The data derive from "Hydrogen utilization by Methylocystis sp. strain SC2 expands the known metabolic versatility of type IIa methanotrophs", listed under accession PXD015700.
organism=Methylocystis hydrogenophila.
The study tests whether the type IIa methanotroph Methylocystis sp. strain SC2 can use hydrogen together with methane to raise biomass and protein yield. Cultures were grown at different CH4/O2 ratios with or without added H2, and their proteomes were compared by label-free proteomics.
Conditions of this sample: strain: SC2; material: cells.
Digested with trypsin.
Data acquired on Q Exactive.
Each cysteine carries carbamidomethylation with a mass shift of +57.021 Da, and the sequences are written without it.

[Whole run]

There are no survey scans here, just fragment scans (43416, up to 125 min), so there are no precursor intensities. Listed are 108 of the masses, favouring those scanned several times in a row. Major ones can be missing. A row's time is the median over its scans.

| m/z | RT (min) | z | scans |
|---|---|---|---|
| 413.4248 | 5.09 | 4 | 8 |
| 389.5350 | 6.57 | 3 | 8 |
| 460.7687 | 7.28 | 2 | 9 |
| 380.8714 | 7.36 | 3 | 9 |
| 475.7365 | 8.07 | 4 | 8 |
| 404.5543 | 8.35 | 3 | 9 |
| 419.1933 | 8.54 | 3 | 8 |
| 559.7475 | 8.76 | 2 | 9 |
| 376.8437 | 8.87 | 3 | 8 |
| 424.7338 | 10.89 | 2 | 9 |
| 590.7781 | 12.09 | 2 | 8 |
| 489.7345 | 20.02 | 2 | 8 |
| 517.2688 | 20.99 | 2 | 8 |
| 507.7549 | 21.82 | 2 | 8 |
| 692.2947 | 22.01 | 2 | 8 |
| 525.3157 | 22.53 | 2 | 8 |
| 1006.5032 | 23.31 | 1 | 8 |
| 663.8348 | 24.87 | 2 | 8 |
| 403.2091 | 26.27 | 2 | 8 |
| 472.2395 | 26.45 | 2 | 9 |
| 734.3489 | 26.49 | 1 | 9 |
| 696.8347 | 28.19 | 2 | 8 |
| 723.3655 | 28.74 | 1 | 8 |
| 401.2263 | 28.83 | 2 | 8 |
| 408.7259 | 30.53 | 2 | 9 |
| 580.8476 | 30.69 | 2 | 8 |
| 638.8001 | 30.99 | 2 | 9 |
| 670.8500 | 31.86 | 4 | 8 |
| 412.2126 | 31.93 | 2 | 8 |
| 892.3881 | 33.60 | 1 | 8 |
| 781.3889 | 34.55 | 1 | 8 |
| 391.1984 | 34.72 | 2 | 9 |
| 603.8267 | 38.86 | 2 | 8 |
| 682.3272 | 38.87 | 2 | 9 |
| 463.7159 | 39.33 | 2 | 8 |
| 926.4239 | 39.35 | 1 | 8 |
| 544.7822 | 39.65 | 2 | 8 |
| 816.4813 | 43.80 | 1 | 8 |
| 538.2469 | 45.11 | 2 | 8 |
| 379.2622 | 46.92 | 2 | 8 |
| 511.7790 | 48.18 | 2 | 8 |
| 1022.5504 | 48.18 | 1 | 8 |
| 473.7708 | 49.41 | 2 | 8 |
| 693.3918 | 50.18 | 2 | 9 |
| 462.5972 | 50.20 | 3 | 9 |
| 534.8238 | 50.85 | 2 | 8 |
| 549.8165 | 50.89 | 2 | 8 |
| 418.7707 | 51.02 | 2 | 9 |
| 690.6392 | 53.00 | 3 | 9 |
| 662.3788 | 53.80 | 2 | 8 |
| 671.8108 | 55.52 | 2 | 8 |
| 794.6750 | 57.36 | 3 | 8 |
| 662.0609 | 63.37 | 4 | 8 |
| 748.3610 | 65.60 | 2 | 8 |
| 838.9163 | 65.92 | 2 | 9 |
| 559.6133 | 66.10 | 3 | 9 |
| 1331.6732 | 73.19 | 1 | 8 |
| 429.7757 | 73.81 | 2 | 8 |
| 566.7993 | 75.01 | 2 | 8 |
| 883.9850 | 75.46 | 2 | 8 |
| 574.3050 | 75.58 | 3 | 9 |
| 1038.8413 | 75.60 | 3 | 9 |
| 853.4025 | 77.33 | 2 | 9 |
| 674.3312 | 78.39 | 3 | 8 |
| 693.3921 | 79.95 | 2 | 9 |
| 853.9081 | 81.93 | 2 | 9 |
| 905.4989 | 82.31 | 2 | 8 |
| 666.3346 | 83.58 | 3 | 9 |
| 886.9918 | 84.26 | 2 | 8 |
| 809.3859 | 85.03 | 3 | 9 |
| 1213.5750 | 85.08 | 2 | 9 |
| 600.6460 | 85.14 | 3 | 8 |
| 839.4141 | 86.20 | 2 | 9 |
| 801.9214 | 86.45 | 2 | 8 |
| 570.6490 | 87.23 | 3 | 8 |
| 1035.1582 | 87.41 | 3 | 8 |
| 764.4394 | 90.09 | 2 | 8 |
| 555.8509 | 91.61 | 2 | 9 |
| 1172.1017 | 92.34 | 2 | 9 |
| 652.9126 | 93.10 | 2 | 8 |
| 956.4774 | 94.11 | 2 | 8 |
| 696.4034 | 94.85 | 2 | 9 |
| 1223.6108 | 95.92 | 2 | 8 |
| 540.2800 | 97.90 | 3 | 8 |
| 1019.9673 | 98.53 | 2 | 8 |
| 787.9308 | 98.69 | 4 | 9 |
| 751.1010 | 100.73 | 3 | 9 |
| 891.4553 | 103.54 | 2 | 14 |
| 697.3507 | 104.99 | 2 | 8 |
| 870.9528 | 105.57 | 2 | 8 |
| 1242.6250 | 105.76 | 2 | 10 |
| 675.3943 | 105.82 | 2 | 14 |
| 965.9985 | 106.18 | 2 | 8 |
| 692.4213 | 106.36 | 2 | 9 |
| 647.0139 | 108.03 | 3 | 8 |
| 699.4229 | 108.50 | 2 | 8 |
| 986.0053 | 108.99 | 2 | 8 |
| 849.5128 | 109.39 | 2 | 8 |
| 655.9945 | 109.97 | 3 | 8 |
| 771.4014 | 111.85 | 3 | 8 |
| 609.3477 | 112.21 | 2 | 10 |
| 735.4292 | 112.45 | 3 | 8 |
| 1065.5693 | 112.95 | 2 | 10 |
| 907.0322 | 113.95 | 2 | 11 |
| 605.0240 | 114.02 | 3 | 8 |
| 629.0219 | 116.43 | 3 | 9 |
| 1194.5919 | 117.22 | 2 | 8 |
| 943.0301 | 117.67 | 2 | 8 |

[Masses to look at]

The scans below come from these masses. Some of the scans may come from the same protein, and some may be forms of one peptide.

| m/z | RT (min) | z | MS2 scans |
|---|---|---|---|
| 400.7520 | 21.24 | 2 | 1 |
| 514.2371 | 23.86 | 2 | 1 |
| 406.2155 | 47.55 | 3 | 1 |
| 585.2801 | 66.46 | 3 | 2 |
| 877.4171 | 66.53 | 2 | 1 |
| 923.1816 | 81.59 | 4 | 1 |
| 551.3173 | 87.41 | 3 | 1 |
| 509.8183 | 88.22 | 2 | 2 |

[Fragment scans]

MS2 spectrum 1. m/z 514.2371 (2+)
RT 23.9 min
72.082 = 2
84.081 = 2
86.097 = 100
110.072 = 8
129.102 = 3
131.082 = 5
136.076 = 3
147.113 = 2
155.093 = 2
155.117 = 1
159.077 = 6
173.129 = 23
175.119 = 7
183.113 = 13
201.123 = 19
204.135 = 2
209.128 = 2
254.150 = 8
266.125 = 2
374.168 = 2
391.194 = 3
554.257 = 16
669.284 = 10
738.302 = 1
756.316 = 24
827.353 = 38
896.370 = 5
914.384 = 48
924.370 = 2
Candidates, best first:
  ISASDYSER | high
Protein: Polyphosphate kinase 2 family protein (F7D13_10360, A0ABX6ELT7, Methylocystis rosea)
Labelled peaks:
- 86.10: immonium L/I
- 131.08: int SA-CO
- 136.08: immonium Y
- 159.08: int SA
- 173.13: a2
- 175.12: y1
- 183.11: b2-H2O
- 201.12: b2
- 254.15: b3-H2O
- 374.17: y3-NH3
- 391.19: y3
- 554.26: y4
- 669.28: y5
- 738.30: y6-H2O
- 756.32: y6
- 827.35: y7
- 896.37: y8-H2O
- 914.38: y8

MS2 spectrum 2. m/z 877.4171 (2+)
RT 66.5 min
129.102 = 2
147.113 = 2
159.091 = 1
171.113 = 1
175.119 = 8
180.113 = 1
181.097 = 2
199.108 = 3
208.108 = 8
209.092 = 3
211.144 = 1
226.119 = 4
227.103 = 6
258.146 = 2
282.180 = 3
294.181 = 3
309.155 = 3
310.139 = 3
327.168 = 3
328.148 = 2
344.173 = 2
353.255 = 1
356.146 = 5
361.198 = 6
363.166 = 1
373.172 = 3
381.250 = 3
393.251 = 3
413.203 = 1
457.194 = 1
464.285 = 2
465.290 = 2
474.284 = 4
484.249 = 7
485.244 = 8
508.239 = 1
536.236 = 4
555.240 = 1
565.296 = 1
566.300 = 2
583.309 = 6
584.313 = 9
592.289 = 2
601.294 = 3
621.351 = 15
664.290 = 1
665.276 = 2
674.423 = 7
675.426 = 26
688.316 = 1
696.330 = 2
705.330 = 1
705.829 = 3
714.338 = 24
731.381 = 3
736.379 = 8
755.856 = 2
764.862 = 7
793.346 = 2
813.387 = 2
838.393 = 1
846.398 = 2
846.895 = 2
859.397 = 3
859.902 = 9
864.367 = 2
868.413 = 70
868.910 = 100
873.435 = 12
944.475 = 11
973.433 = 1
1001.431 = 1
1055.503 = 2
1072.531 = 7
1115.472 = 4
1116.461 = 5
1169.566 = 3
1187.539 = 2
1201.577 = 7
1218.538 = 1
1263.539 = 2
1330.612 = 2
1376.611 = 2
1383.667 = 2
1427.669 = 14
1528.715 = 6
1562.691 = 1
Candidates, best first:
  QPTPEEQAHDFLWR | high
Protein: Polyphosphate kinase 2 family protein (F7D13_10360, A0ABX6ELT7, Methylocystis rosea)
Labelled peaks:
- 159.09: immonium W
- 171.11: int PT-CO
- 175.12: y1
- 181.10: int PT-H2O
- 199.11: int PT
- 208.11: b2-H2O
- 209.09: b2-NH3
- 226.12: b2
- 227.10: int PE
- 309.16: b3-H2O
- 310.14: b3-NH3
- 327.17: b3
- 328.15: int TPE
- 344.17: y2-NH3
- 356.15: int PEE
- 361.20: y2
- 457.19: int TPEE
- 474.28: y3
- 536.24: b5-NH3
- 555.24: int PEEQA
- 592.29: y9-H2O^2
- 601.29: y9^2
- 621.35: y4
- 664.29: b6-H2O
- 665.28: b6-NH3
- 688.32: b12-H2O^2
- 705.33: y11-H2O^2
- 705.83: y11-NH3^2
- 714.34: y11^2
- 736.38: y5
- 755.86: y12-H2O^2
- 764.86: y12^2
- 813.39: y13^2
- 864.37: b8-NH3
- 868.41: prec-H2O^2
- 868.91: prec-NH3^2
- 873.44: y6
- 944.48: y7
- 1001.43: b9-NH3
- 1055.50: y8-NH3
- 1072.53: y8
- 1115.47: b10-H2O
- 1116.46: b10-NH3
- 1201.58: y9
- 1263.54: b11-NH3
- 1330.61: y10
- 1376.61: b12-NH3
- 1427.67: y11
- 1528.72: y12
- 1562.69: b13-NH3

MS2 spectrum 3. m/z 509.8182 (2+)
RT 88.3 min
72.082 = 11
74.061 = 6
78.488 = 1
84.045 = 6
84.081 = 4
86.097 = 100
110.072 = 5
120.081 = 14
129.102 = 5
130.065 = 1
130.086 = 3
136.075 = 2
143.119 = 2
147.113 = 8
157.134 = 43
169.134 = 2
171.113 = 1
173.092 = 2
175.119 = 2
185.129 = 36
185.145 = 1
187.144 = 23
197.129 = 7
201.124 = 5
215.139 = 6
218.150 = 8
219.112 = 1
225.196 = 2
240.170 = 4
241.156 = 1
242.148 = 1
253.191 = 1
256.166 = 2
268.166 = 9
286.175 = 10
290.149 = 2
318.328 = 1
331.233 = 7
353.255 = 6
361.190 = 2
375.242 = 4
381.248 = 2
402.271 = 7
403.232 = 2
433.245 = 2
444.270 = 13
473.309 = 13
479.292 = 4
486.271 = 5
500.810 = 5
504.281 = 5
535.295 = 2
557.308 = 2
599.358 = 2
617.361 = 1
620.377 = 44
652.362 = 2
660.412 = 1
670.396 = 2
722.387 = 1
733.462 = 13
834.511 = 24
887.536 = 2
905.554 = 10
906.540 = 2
Candidates, best first:
  LATLFAALAK | high
Protein: a variant or close relative of CCA tRNA nucleotidyltransferase (EHO51_06710, A0A3G8M408, Methylocystis rosea)
Labelled peaks:
- 74.06: immonium T
- 84.08: immonium K-NH3
- 86.10: immonium L/I
- 120.08: immonium F
- 129.10: y1-H2O
- 130.09: y1-NH3
- 147.11: y1
- 157.13: a2
- 173.09: int AT
- 185.13: b2
- 187.14: int TL-CO
- 197.13: int TL-H2O
- 201.12: y2-NH3
- 215.14: int TL
- 218.15: y2
- 219.11: int FA
- 256.17: int AAL
- 268.17: b3-H2O
- 286.18: b3
- 290.15: int FAA
- 331.23: y3
- 381.25: b4-H2O
- 402.27: y4
- 403.23: int LFAA
- 433.25: int ATLF
- 444.27: y9-H2O^2
- 473.31: y5
- 500.81: prec-H2O^2
- 599.36: b6-H2O
- 617.36: b6
- 620.38: y6
- 670.40: b7-H2O
- 733.46: y7
- 834.51: y8
- 887.54: y9-H2O
- 905.55: y9

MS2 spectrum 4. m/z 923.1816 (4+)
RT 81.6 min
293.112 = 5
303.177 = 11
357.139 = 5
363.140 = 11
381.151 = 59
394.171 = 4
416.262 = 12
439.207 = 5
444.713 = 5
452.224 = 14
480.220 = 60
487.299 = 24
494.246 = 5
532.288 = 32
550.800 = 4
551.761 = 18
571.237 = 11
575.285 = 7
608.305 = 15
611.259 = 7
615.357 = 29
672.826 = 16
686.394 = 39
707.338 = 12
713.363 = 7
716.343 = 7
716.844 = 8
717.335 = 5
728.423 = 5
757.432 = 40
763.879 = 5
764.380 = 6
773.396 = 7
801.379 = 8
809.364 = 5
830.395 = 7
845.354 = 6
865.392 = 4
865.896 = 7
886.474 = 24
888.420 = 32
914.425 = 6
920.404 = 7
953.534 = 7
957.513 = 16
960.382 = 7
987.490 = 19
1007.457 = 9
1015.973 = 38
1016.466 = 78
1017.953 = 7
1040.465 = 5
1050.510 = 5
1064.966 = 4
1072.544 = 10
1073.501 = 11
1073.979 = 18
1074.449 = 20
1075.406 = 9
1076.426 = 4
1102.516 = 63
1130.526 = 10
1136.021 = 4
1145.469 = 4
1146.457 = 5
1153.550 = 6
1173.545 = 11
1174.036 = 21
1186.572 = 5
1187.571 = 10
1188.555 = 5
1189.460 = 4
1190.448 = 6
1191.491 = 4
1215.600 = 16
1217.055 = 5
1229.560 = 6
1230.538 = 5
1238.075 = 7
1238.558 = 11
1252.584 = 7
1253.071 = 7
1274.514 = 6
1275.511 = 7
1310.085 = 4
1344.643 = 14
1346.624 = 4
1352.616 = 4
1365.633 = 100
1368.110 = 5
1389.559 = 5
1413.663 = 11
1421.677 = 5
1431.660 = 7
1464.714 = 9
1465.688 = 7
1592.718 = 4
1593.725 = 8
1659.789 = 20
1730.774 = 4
Candidates, best first:
  FRVEPGSDVDLGSIDPGFHGDFANDAQTAEELQR | low
Protein: Polyphosphate kinase 2 family protein (F7D13_10360, A0ABX6ELT7, Methylocystis rosea), if the peptide is right
Labelled peaks:
- 303.18: y2
- 416.26: y3
- 444.71: b8^2
- 494.25: b9^2
- 532.29: b4
- 551.76: b10^2
- 608.31: b11^2
- 773.40: b7
- 888.42: b8
- 987.49: b9
- 1102.52: b10
- 1215.60: b11

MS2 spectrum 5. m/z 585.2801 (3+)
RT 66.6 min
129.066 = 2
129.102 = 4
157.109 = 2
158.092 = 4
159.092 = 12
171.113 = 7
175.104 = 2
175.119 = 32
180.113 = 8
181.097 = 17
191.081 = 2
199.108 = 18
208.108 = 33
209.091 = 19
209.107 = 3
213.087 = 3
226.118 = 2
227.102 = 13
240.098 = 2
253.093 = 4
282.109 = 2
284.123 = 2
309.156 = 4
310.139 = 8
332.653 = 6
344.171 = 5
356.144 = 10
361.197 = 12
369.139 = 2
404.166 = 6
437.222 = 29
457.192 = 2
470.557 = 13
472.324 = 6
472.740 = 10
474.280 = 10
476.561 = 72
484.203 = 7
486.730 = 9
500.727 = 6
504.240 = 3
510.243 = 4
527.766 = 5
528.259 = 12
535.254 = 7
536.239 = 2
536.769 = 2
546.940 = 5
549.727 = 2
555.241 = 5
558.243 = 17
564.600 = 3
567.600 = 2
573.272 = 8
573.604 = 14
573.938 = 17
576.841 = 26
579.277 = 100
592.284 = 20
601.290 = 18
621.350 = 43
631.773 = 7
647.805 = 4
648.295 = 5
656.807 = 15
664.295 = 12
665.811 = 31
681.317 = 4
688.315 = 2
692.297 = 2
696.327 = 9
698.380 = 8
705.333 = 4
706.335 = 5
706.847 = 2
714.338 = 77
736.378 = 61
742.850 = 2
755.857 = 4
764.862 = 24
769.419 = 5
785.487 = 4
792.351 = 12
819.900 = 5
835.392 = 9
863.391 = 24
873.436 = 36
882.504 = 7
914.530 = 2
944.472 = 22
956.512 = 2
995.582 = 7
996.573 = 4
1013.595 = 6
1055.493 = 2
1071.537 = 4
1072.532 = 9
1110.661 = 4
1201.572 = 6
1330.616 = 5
The same neutral mass as scan 2, in a different charge state and at about the same time. Recurring here: scan 2's y6, y7, y8, y9, y9^2, y10, y11^2 and y12^2.
Candidates, best first:
  QPTPEEQAHDFLWR | high
Protein: Polyphosphate kinase 2 family protein (F7D13_10360, A0ABX6ELT7, Methylocystis rosea)
Labelled peaks:
- 157.11: y1-H2O
- 158.09: y1-NH3
- 159.09: immonium W
- 171.11: int PT-CO
- 175.12: y1
- 181.10: int PT-H2O
- 199.11: int PT
- 208.11: b2-H2O
- 209.09: b2-NH3
- 226.12: b2
- 227.10: int PE
- 253.09: int HD
- 309.16: b3-H2O
- 310.14: b3-NH3
- 344.17: y2-NH3
- 356.14: int PEE
- 361.20: y2
- 437.22: y6^2
- 457.19: int TPEE
- 472.74: y7^2
- 474.28: y3
- 476.56: y11^3
- 484.20: int PEEQ
- 500.73: b9-H2O^2
- 510.24: y12^3
- 527.77: y8-H2O^2
- 528.26: y8-NH3^2
- 535.25: b5-H2O
- 536.24: b5-NH3
- 536.77: y8^2
- 555.24: int PEEQA
- 558.24: b10-H2O^2
- 579.28: prec-H2O^3
- 592.28: y9-H2O^2
- 601.29: y9^2
- 621.35: y4
- 631.77: b11-H2O^2
- 656.81: y10-H2O^2
- 664.30: b6-H2O
- 665.81: y10^2
- 688.32: b12-H2O^2
- 692.30: int PEEQAH
- 705.33: y11-H2O^2
- 714.34: y11^2
- 736.38: y5
- 755.86: y12-H2O^2
- 764.86: y12^2
- 792.35: b7-H2O
- 863.39: b8-H2O
- 873.44: y6
- 944.47: y7
- 1072.53: y8
- 1201.57: y9
- 1330.62: y10

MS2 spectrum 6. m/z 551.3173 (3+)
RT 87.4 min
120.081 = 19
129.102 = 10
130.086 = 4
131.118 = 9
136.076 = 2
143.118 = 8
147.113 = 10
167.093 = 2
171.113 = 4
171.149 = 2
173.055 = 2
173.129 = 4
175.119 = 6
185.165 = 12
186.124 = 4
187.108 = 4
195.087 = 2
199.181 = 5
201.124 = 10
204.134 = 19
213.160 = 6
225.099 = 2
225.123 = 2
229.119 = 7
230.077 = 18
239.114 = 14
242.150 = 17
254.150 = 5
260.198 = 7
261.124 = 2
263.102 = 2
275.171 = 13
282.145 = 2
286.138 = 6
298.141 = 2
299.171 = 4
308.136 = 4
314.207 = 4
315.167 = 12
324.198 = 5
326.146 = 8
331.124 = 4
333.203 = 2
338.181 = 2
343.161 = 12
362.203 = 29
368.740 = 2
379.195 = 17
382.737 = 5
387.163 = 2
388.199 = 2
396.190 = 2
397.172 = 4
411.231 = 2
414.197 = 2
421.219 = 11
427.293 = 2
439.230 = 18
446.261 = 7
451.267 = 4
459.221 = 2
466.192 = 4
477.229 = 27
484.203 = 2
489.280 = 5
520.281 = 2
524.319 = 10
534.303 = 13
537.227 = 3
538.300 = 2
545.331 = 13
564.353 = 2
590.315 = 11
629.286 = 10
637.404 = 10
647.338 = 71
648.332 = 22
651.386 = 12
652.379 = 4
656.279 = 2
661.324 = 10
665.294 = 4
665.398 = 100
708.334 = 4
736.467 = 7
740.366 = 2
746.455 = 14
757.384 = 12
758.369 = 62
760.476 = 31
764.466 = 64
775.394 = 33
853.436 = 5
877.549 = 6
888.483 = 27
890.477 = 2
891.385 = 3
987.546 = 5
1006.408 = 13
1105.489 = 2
Candidates, best first:
  THSLLIVLQGIDSAGK | high
Protein: Polyphosphate kinase 2 family protein (F7D13_10360, A0ABX6ELT7, Methylocystis rosea)
Labelled peaks:
- 129.10: y1-H2O
- 130.09: y1-NH3
- 143.12: int GI-CO
- 147.11: y1
- 171.11: int GI
- 173.13: int SL-CO
- 185.17: int IV-CO
- 186.12: y2-H2O
- 187.11: y2-NH3
- 201.12: int SL
- 204.13: y2
- 213.16: int IV
- 225.10: int HS
- 229.12: int ID
- 239.11: b2
- 242.15: int LQ
- 275.17: y3
- 286.14: int GID
- 299.17: int LQG
- 308.14: b3-H2O
- 314.21: int SLL
- 315.17: y7-H2O^2
- 324.20: b6-H2O^2
- 326.15: b3
- 331.12: int DSAG
- 333.20: b6^2
- 338.18: int HSL
- 362.20: y4
- 379.20: y8-H2O^2
- 382.74: b7^2
- 388.20: y8^2
- 414.20: int QGID
- 421.22: b4-H2O
- 427.29: int SLLI
- 439.23: b4
- 451.27: int HSLL
- 459.22: y5-H2O
- 477.23: y5
- 534.30: b5-H2O
- 590.32: y6
- 637.40: a6
- 647.34: y7
- 665.40: b6
- 736.47: a7
- 746.46: b7-H2O
- 757.38: y8-H2O
- 758.37: y8-NH3
- 764.47: b7
- 775.39: y8
- 877.55: b8
- 888.48: y9
- 987.55: y10

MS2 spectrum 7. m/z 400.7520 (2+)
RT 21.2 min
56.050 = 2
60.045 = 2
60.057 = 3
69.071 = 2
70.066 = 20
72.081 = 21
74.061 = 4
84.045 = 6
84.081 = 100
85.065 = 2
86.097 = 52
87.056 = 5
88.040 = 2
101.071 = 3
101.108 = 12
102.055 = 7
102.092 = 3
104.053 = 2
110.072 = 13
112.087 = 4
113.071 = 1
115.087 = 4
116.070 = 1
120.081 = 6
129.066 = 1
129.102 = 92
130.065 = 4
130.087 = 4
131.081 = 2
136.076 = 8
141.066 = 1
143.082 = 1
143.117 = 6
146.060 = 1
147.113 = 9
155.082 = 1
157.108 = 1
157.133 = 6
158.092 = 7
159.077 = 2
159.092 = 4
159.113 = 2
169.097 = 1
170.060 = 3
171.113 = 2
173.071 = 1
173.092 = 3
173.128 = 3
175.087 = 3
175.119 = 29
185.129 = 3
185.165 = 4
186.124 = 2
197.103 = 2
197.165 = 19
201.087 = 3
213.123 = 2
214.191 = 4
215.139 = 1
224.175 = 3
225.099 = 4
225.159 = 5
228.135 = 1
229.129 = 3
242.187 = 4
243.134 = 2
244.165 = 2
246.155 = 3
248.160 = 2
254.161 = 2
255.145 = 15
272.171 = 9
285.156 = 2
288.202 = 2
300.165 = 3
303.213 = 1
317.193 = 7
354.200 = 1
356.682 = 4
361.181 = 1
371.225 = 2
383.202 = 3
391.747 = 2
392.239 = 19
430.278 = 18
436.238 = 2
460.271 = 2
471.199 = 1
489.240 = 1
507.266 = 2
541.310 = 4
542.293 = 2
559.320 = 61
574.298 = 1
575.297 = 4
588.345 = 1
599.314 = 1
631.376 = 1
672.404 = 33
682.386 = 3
Candidates, best first:
  KIEIAAR | high
Protein: Heat-shock protein Hsp20 (EHO51_15270, A0A3G8M7V7, Methylocystis rosea)
Labelled peaks:
- 84.05: immonium E-H2O
- 84.08: immonium K-NH3
- 86.10: immonium L/I
- 101.11: a1
- 102.06: immonium E
- 112.09: immonium R-NH3
- 157.11: y1-H2O
- 158.09: y1-NH3
- 175.12: y1
- 214.19: a2
- 224.18: b2-H2O
- 225.16: b2-NH3
- 229.13: y2-NH3
- 242.19: b2
- 246.16: y2
- 300.17: y3-NH3
- 317.19: y3
- 354.20: b3-NH3
- 371.23: b3
- 391.75: prec-H2O^2
- 392.24: prec-NH3^2
- 430.28: y4
- 541.31: y5-H2O
- 542.29: y5-NH3
- 559.32: y5
- 672.40: y6

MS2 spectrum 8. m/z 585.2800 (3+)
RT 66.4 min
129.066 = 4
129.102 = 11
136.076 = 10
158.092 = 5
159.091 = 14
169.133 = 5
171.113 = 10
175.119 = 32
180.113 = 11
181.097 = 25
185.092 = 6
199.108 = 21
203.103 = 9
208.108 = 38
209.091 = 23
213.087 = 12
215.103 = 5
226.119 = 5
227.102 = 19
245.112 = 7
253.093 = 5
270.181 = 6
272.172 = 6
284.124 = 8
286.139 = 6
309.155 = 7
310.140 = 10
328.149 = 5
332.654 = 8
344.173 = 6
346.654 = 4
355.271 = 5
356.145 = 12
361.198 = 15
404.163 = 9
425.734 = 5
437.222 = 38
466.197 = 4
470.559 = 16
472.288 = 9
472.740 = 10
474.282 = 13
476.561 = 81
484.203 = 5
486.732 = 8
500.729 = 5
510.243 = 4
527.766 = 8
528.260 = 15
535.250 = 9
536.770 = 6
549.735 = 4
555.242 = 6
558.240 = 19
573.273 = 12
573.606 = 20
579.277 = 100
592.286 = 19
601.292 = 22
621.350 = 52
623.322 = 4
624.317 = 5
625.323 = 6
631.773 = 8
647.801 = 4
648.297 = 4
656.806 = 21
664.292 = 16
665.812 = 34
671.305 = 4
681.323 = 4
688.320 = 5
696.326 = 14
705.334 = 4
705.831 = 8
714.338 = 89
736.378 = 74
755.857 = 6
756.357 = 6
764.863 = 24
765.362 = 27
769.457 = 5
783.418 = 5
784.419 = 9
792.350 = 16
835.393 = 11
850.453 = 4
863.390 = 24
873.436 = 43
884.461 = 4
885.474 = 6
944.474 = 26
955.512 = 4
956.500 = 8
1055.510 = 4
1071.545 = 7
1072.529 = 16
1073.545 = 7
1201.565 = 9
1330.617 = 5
Same precursor as scan 5 and at about the same time. Recurring here: scan 5's y9, y9^2, y10, y10^2, y11^2, y11^3, y12^2 and y12^3.
Candidates, best first:
  QPTPEEQAHDFLWR | high
Protein: Polyphosphate kinase 2 family protein (F7D13_10360, A0ABX6ELT7, Methylocystis rosea)
Labelled peaks:
- 158.09: y1-NH3
- 159.09: immonium W
- 171.11: int PT-CO
- 175.12: y1
- 181.10: int PT-H2O
- 199.11: int PT
- 208.11: b2-H2O
- 209.09: b2-NH3
- 226.12: b2
- 227.10: int PE
- 253.09: int HD
- 309.16: b3-H2O
- 310.14: b3-NH3
- 328.15: int TPE
- 344.17: y2-NH3
- 356.15: int PEE
- 361.20: y2
- 437.22: y6^2
- 472.74: y7^2
- 474.28: y3
- 476.56: y11^3
- 484.20: int PEEQ
- 500.73: b9-H2O^2
- 510.24: y12^3
- 527.77: y8-H2O^2
- 528.26: y8-NH3^2
- 535.25: b5-H2O
- 536.77: y8^2
- 555.24: int PEEQA
- 558.24: b10-H2O^2
- 579.28: prec-H2O^3
- 592.29: y9-H2O^2
- 601.29: y9^2
- 621.35: y4
- 631.77: b11-H2O^2
- 656.81: y10-H2O^2
- 664.29: b6-H2O
- 665.81: y10^2
- 688.32: b12-H2O^2
- 705.33: y11-H2O^2
- 705.83: y11-NH3^2
- 714.34: y11^2
- 736.38: y5
- 755.86: y12-H2O^2
- 756.36: y12-H2O^2 iso1
- 764.86: y12^2
- 765.36: y12^2 iso1
- 792.35: b7-H2O
- 863.39: b8-H2O
- 873.44: y6
- 944.47: y7
- 1055.51: y8-NH3
- 1072.53: y8
- 1201.57: y9
- 1330.62: y10

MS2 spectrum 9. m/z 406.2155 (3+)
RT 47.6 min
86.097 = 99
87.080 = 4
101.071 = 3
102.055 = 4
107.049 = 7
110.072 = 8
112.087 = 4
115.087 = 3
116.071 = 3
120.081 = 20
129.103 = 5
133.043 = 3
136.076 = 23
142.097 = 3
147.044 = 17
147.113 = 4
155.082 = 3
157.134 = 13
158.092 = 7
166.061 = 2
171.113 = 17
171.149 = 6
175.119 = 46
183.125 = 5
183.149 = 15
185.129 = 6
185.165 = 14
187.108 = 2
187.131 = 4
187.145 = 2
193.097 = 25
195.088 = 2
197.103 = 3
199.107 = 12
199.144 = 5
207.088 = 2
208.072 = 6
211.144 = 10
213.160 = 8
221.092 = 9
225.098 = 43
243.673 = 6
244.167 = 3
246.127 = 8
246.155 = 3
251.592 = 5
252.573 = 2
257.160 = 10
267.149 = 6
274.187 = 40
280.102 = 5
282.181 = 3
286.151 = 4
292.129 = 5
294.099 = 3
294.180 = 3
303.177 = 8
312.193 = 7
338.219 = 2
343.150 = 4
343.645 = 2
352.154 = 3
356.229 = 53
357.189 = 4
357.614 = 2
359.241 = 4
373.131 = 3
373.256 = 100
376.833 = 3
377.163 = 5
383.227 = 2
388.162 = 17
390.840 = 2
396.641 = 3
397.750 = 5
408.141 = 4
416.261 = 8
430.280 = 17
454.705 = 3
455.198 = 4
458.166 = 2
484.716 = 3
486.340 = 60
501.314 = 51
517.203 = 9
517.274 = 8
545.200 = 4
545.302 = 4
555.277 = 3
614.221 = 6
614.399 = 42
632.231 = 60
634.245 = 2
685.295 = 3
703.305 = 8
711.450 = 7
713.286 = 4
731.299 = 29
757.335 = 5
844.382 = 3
Candidates, best first:
  SHYEDVLVVR | high
Protein: Polyphosphate kinase 2 family protein (F7D13_10360, A0ABX6ELT7, Methylocystis rosea)
Labelled peaks:
- 86.10: immonium L/I
- 102.06: immonium E
- 110.07: immonium H
- 112.09: immonium R-NH3
- 136.08: immonium Y
- 158.09: y1-NH3
- 171.15: int VV-CO
- 175.12: y1
- 185.17: int VL-CO
- 187.13: y3^2
- 197.10: a2
- 199.14: int VV
- 207.09: b2-H2O
- 213.16: int VL
- 225.10: b2
- 243.67: y4^2
- 257.16: y2-NH3
- 274.19: y2
- 356.23: y3-NH3
- 373.26: y3
- 388.16: b3
- 408.14: int YED
- 486.34: y4
- 517.20: b4
- 545.20: int HYED
- 614.22: b5-H2O
- 632.23: b5
- 703.31: a6
- 713.29: b6-H2O
- 731.30: b6
- 844.38: b7

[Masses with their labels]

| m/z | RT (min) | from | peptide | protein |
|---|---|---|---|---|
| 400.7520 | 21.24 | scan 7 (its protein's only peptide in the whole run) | KIEIAAR | Heat-shock protein Hsp20 (A0A3G8M7V7) (rests on one peptide) |
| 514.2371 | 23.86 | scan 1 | ISASDYSER | Polyphosphate kinase 2 family protein (A0ABX6ELT7) |
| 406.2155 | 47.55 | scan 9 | SHYEDVLVVR | Polyphosphate kinase 2 family protein (A0ABX6ELT7) |
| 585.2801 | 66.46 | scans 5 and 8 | QPTPEEQAHDFLWR | Polyphosphate kinase 2 family protein (A0ABX6ELT7) |
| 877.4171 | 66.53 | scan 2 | QPTPEEQAHDFLWR | Polyphosphate kinase 2 family protein (A0ABX6ELT7) |
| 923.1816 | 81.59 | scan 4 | FRVEPGSDVDLGSIDPGFHGDFANDAQTAEELQR (uncertain) | Polyphosphate kinase 2 family protein (A0ABX6ELT7), if the peptide is right |
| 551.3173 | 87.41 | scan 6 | THSLLIVLQGIDSAGK | Polyphosphate kinase 2 family protein (A0ABX6ELT7) |
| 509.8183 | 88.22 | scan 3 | LATLFAALAK | a variant or close relative of CCA tRNA nucleotidyltransferase (A0A3G8M408) |

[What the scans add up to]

- Scans 1, 2, 5, 6, 8 and 9: 4 peptides of Polyphosphate kinase 2 family protein (F7D13_10360, A0ABX6ELT7, Methylocystis rosea). These scans cover residues 57-72, 95-108, 125-134 and 195-203 of its 284 residues. Scan 4 may belong here too.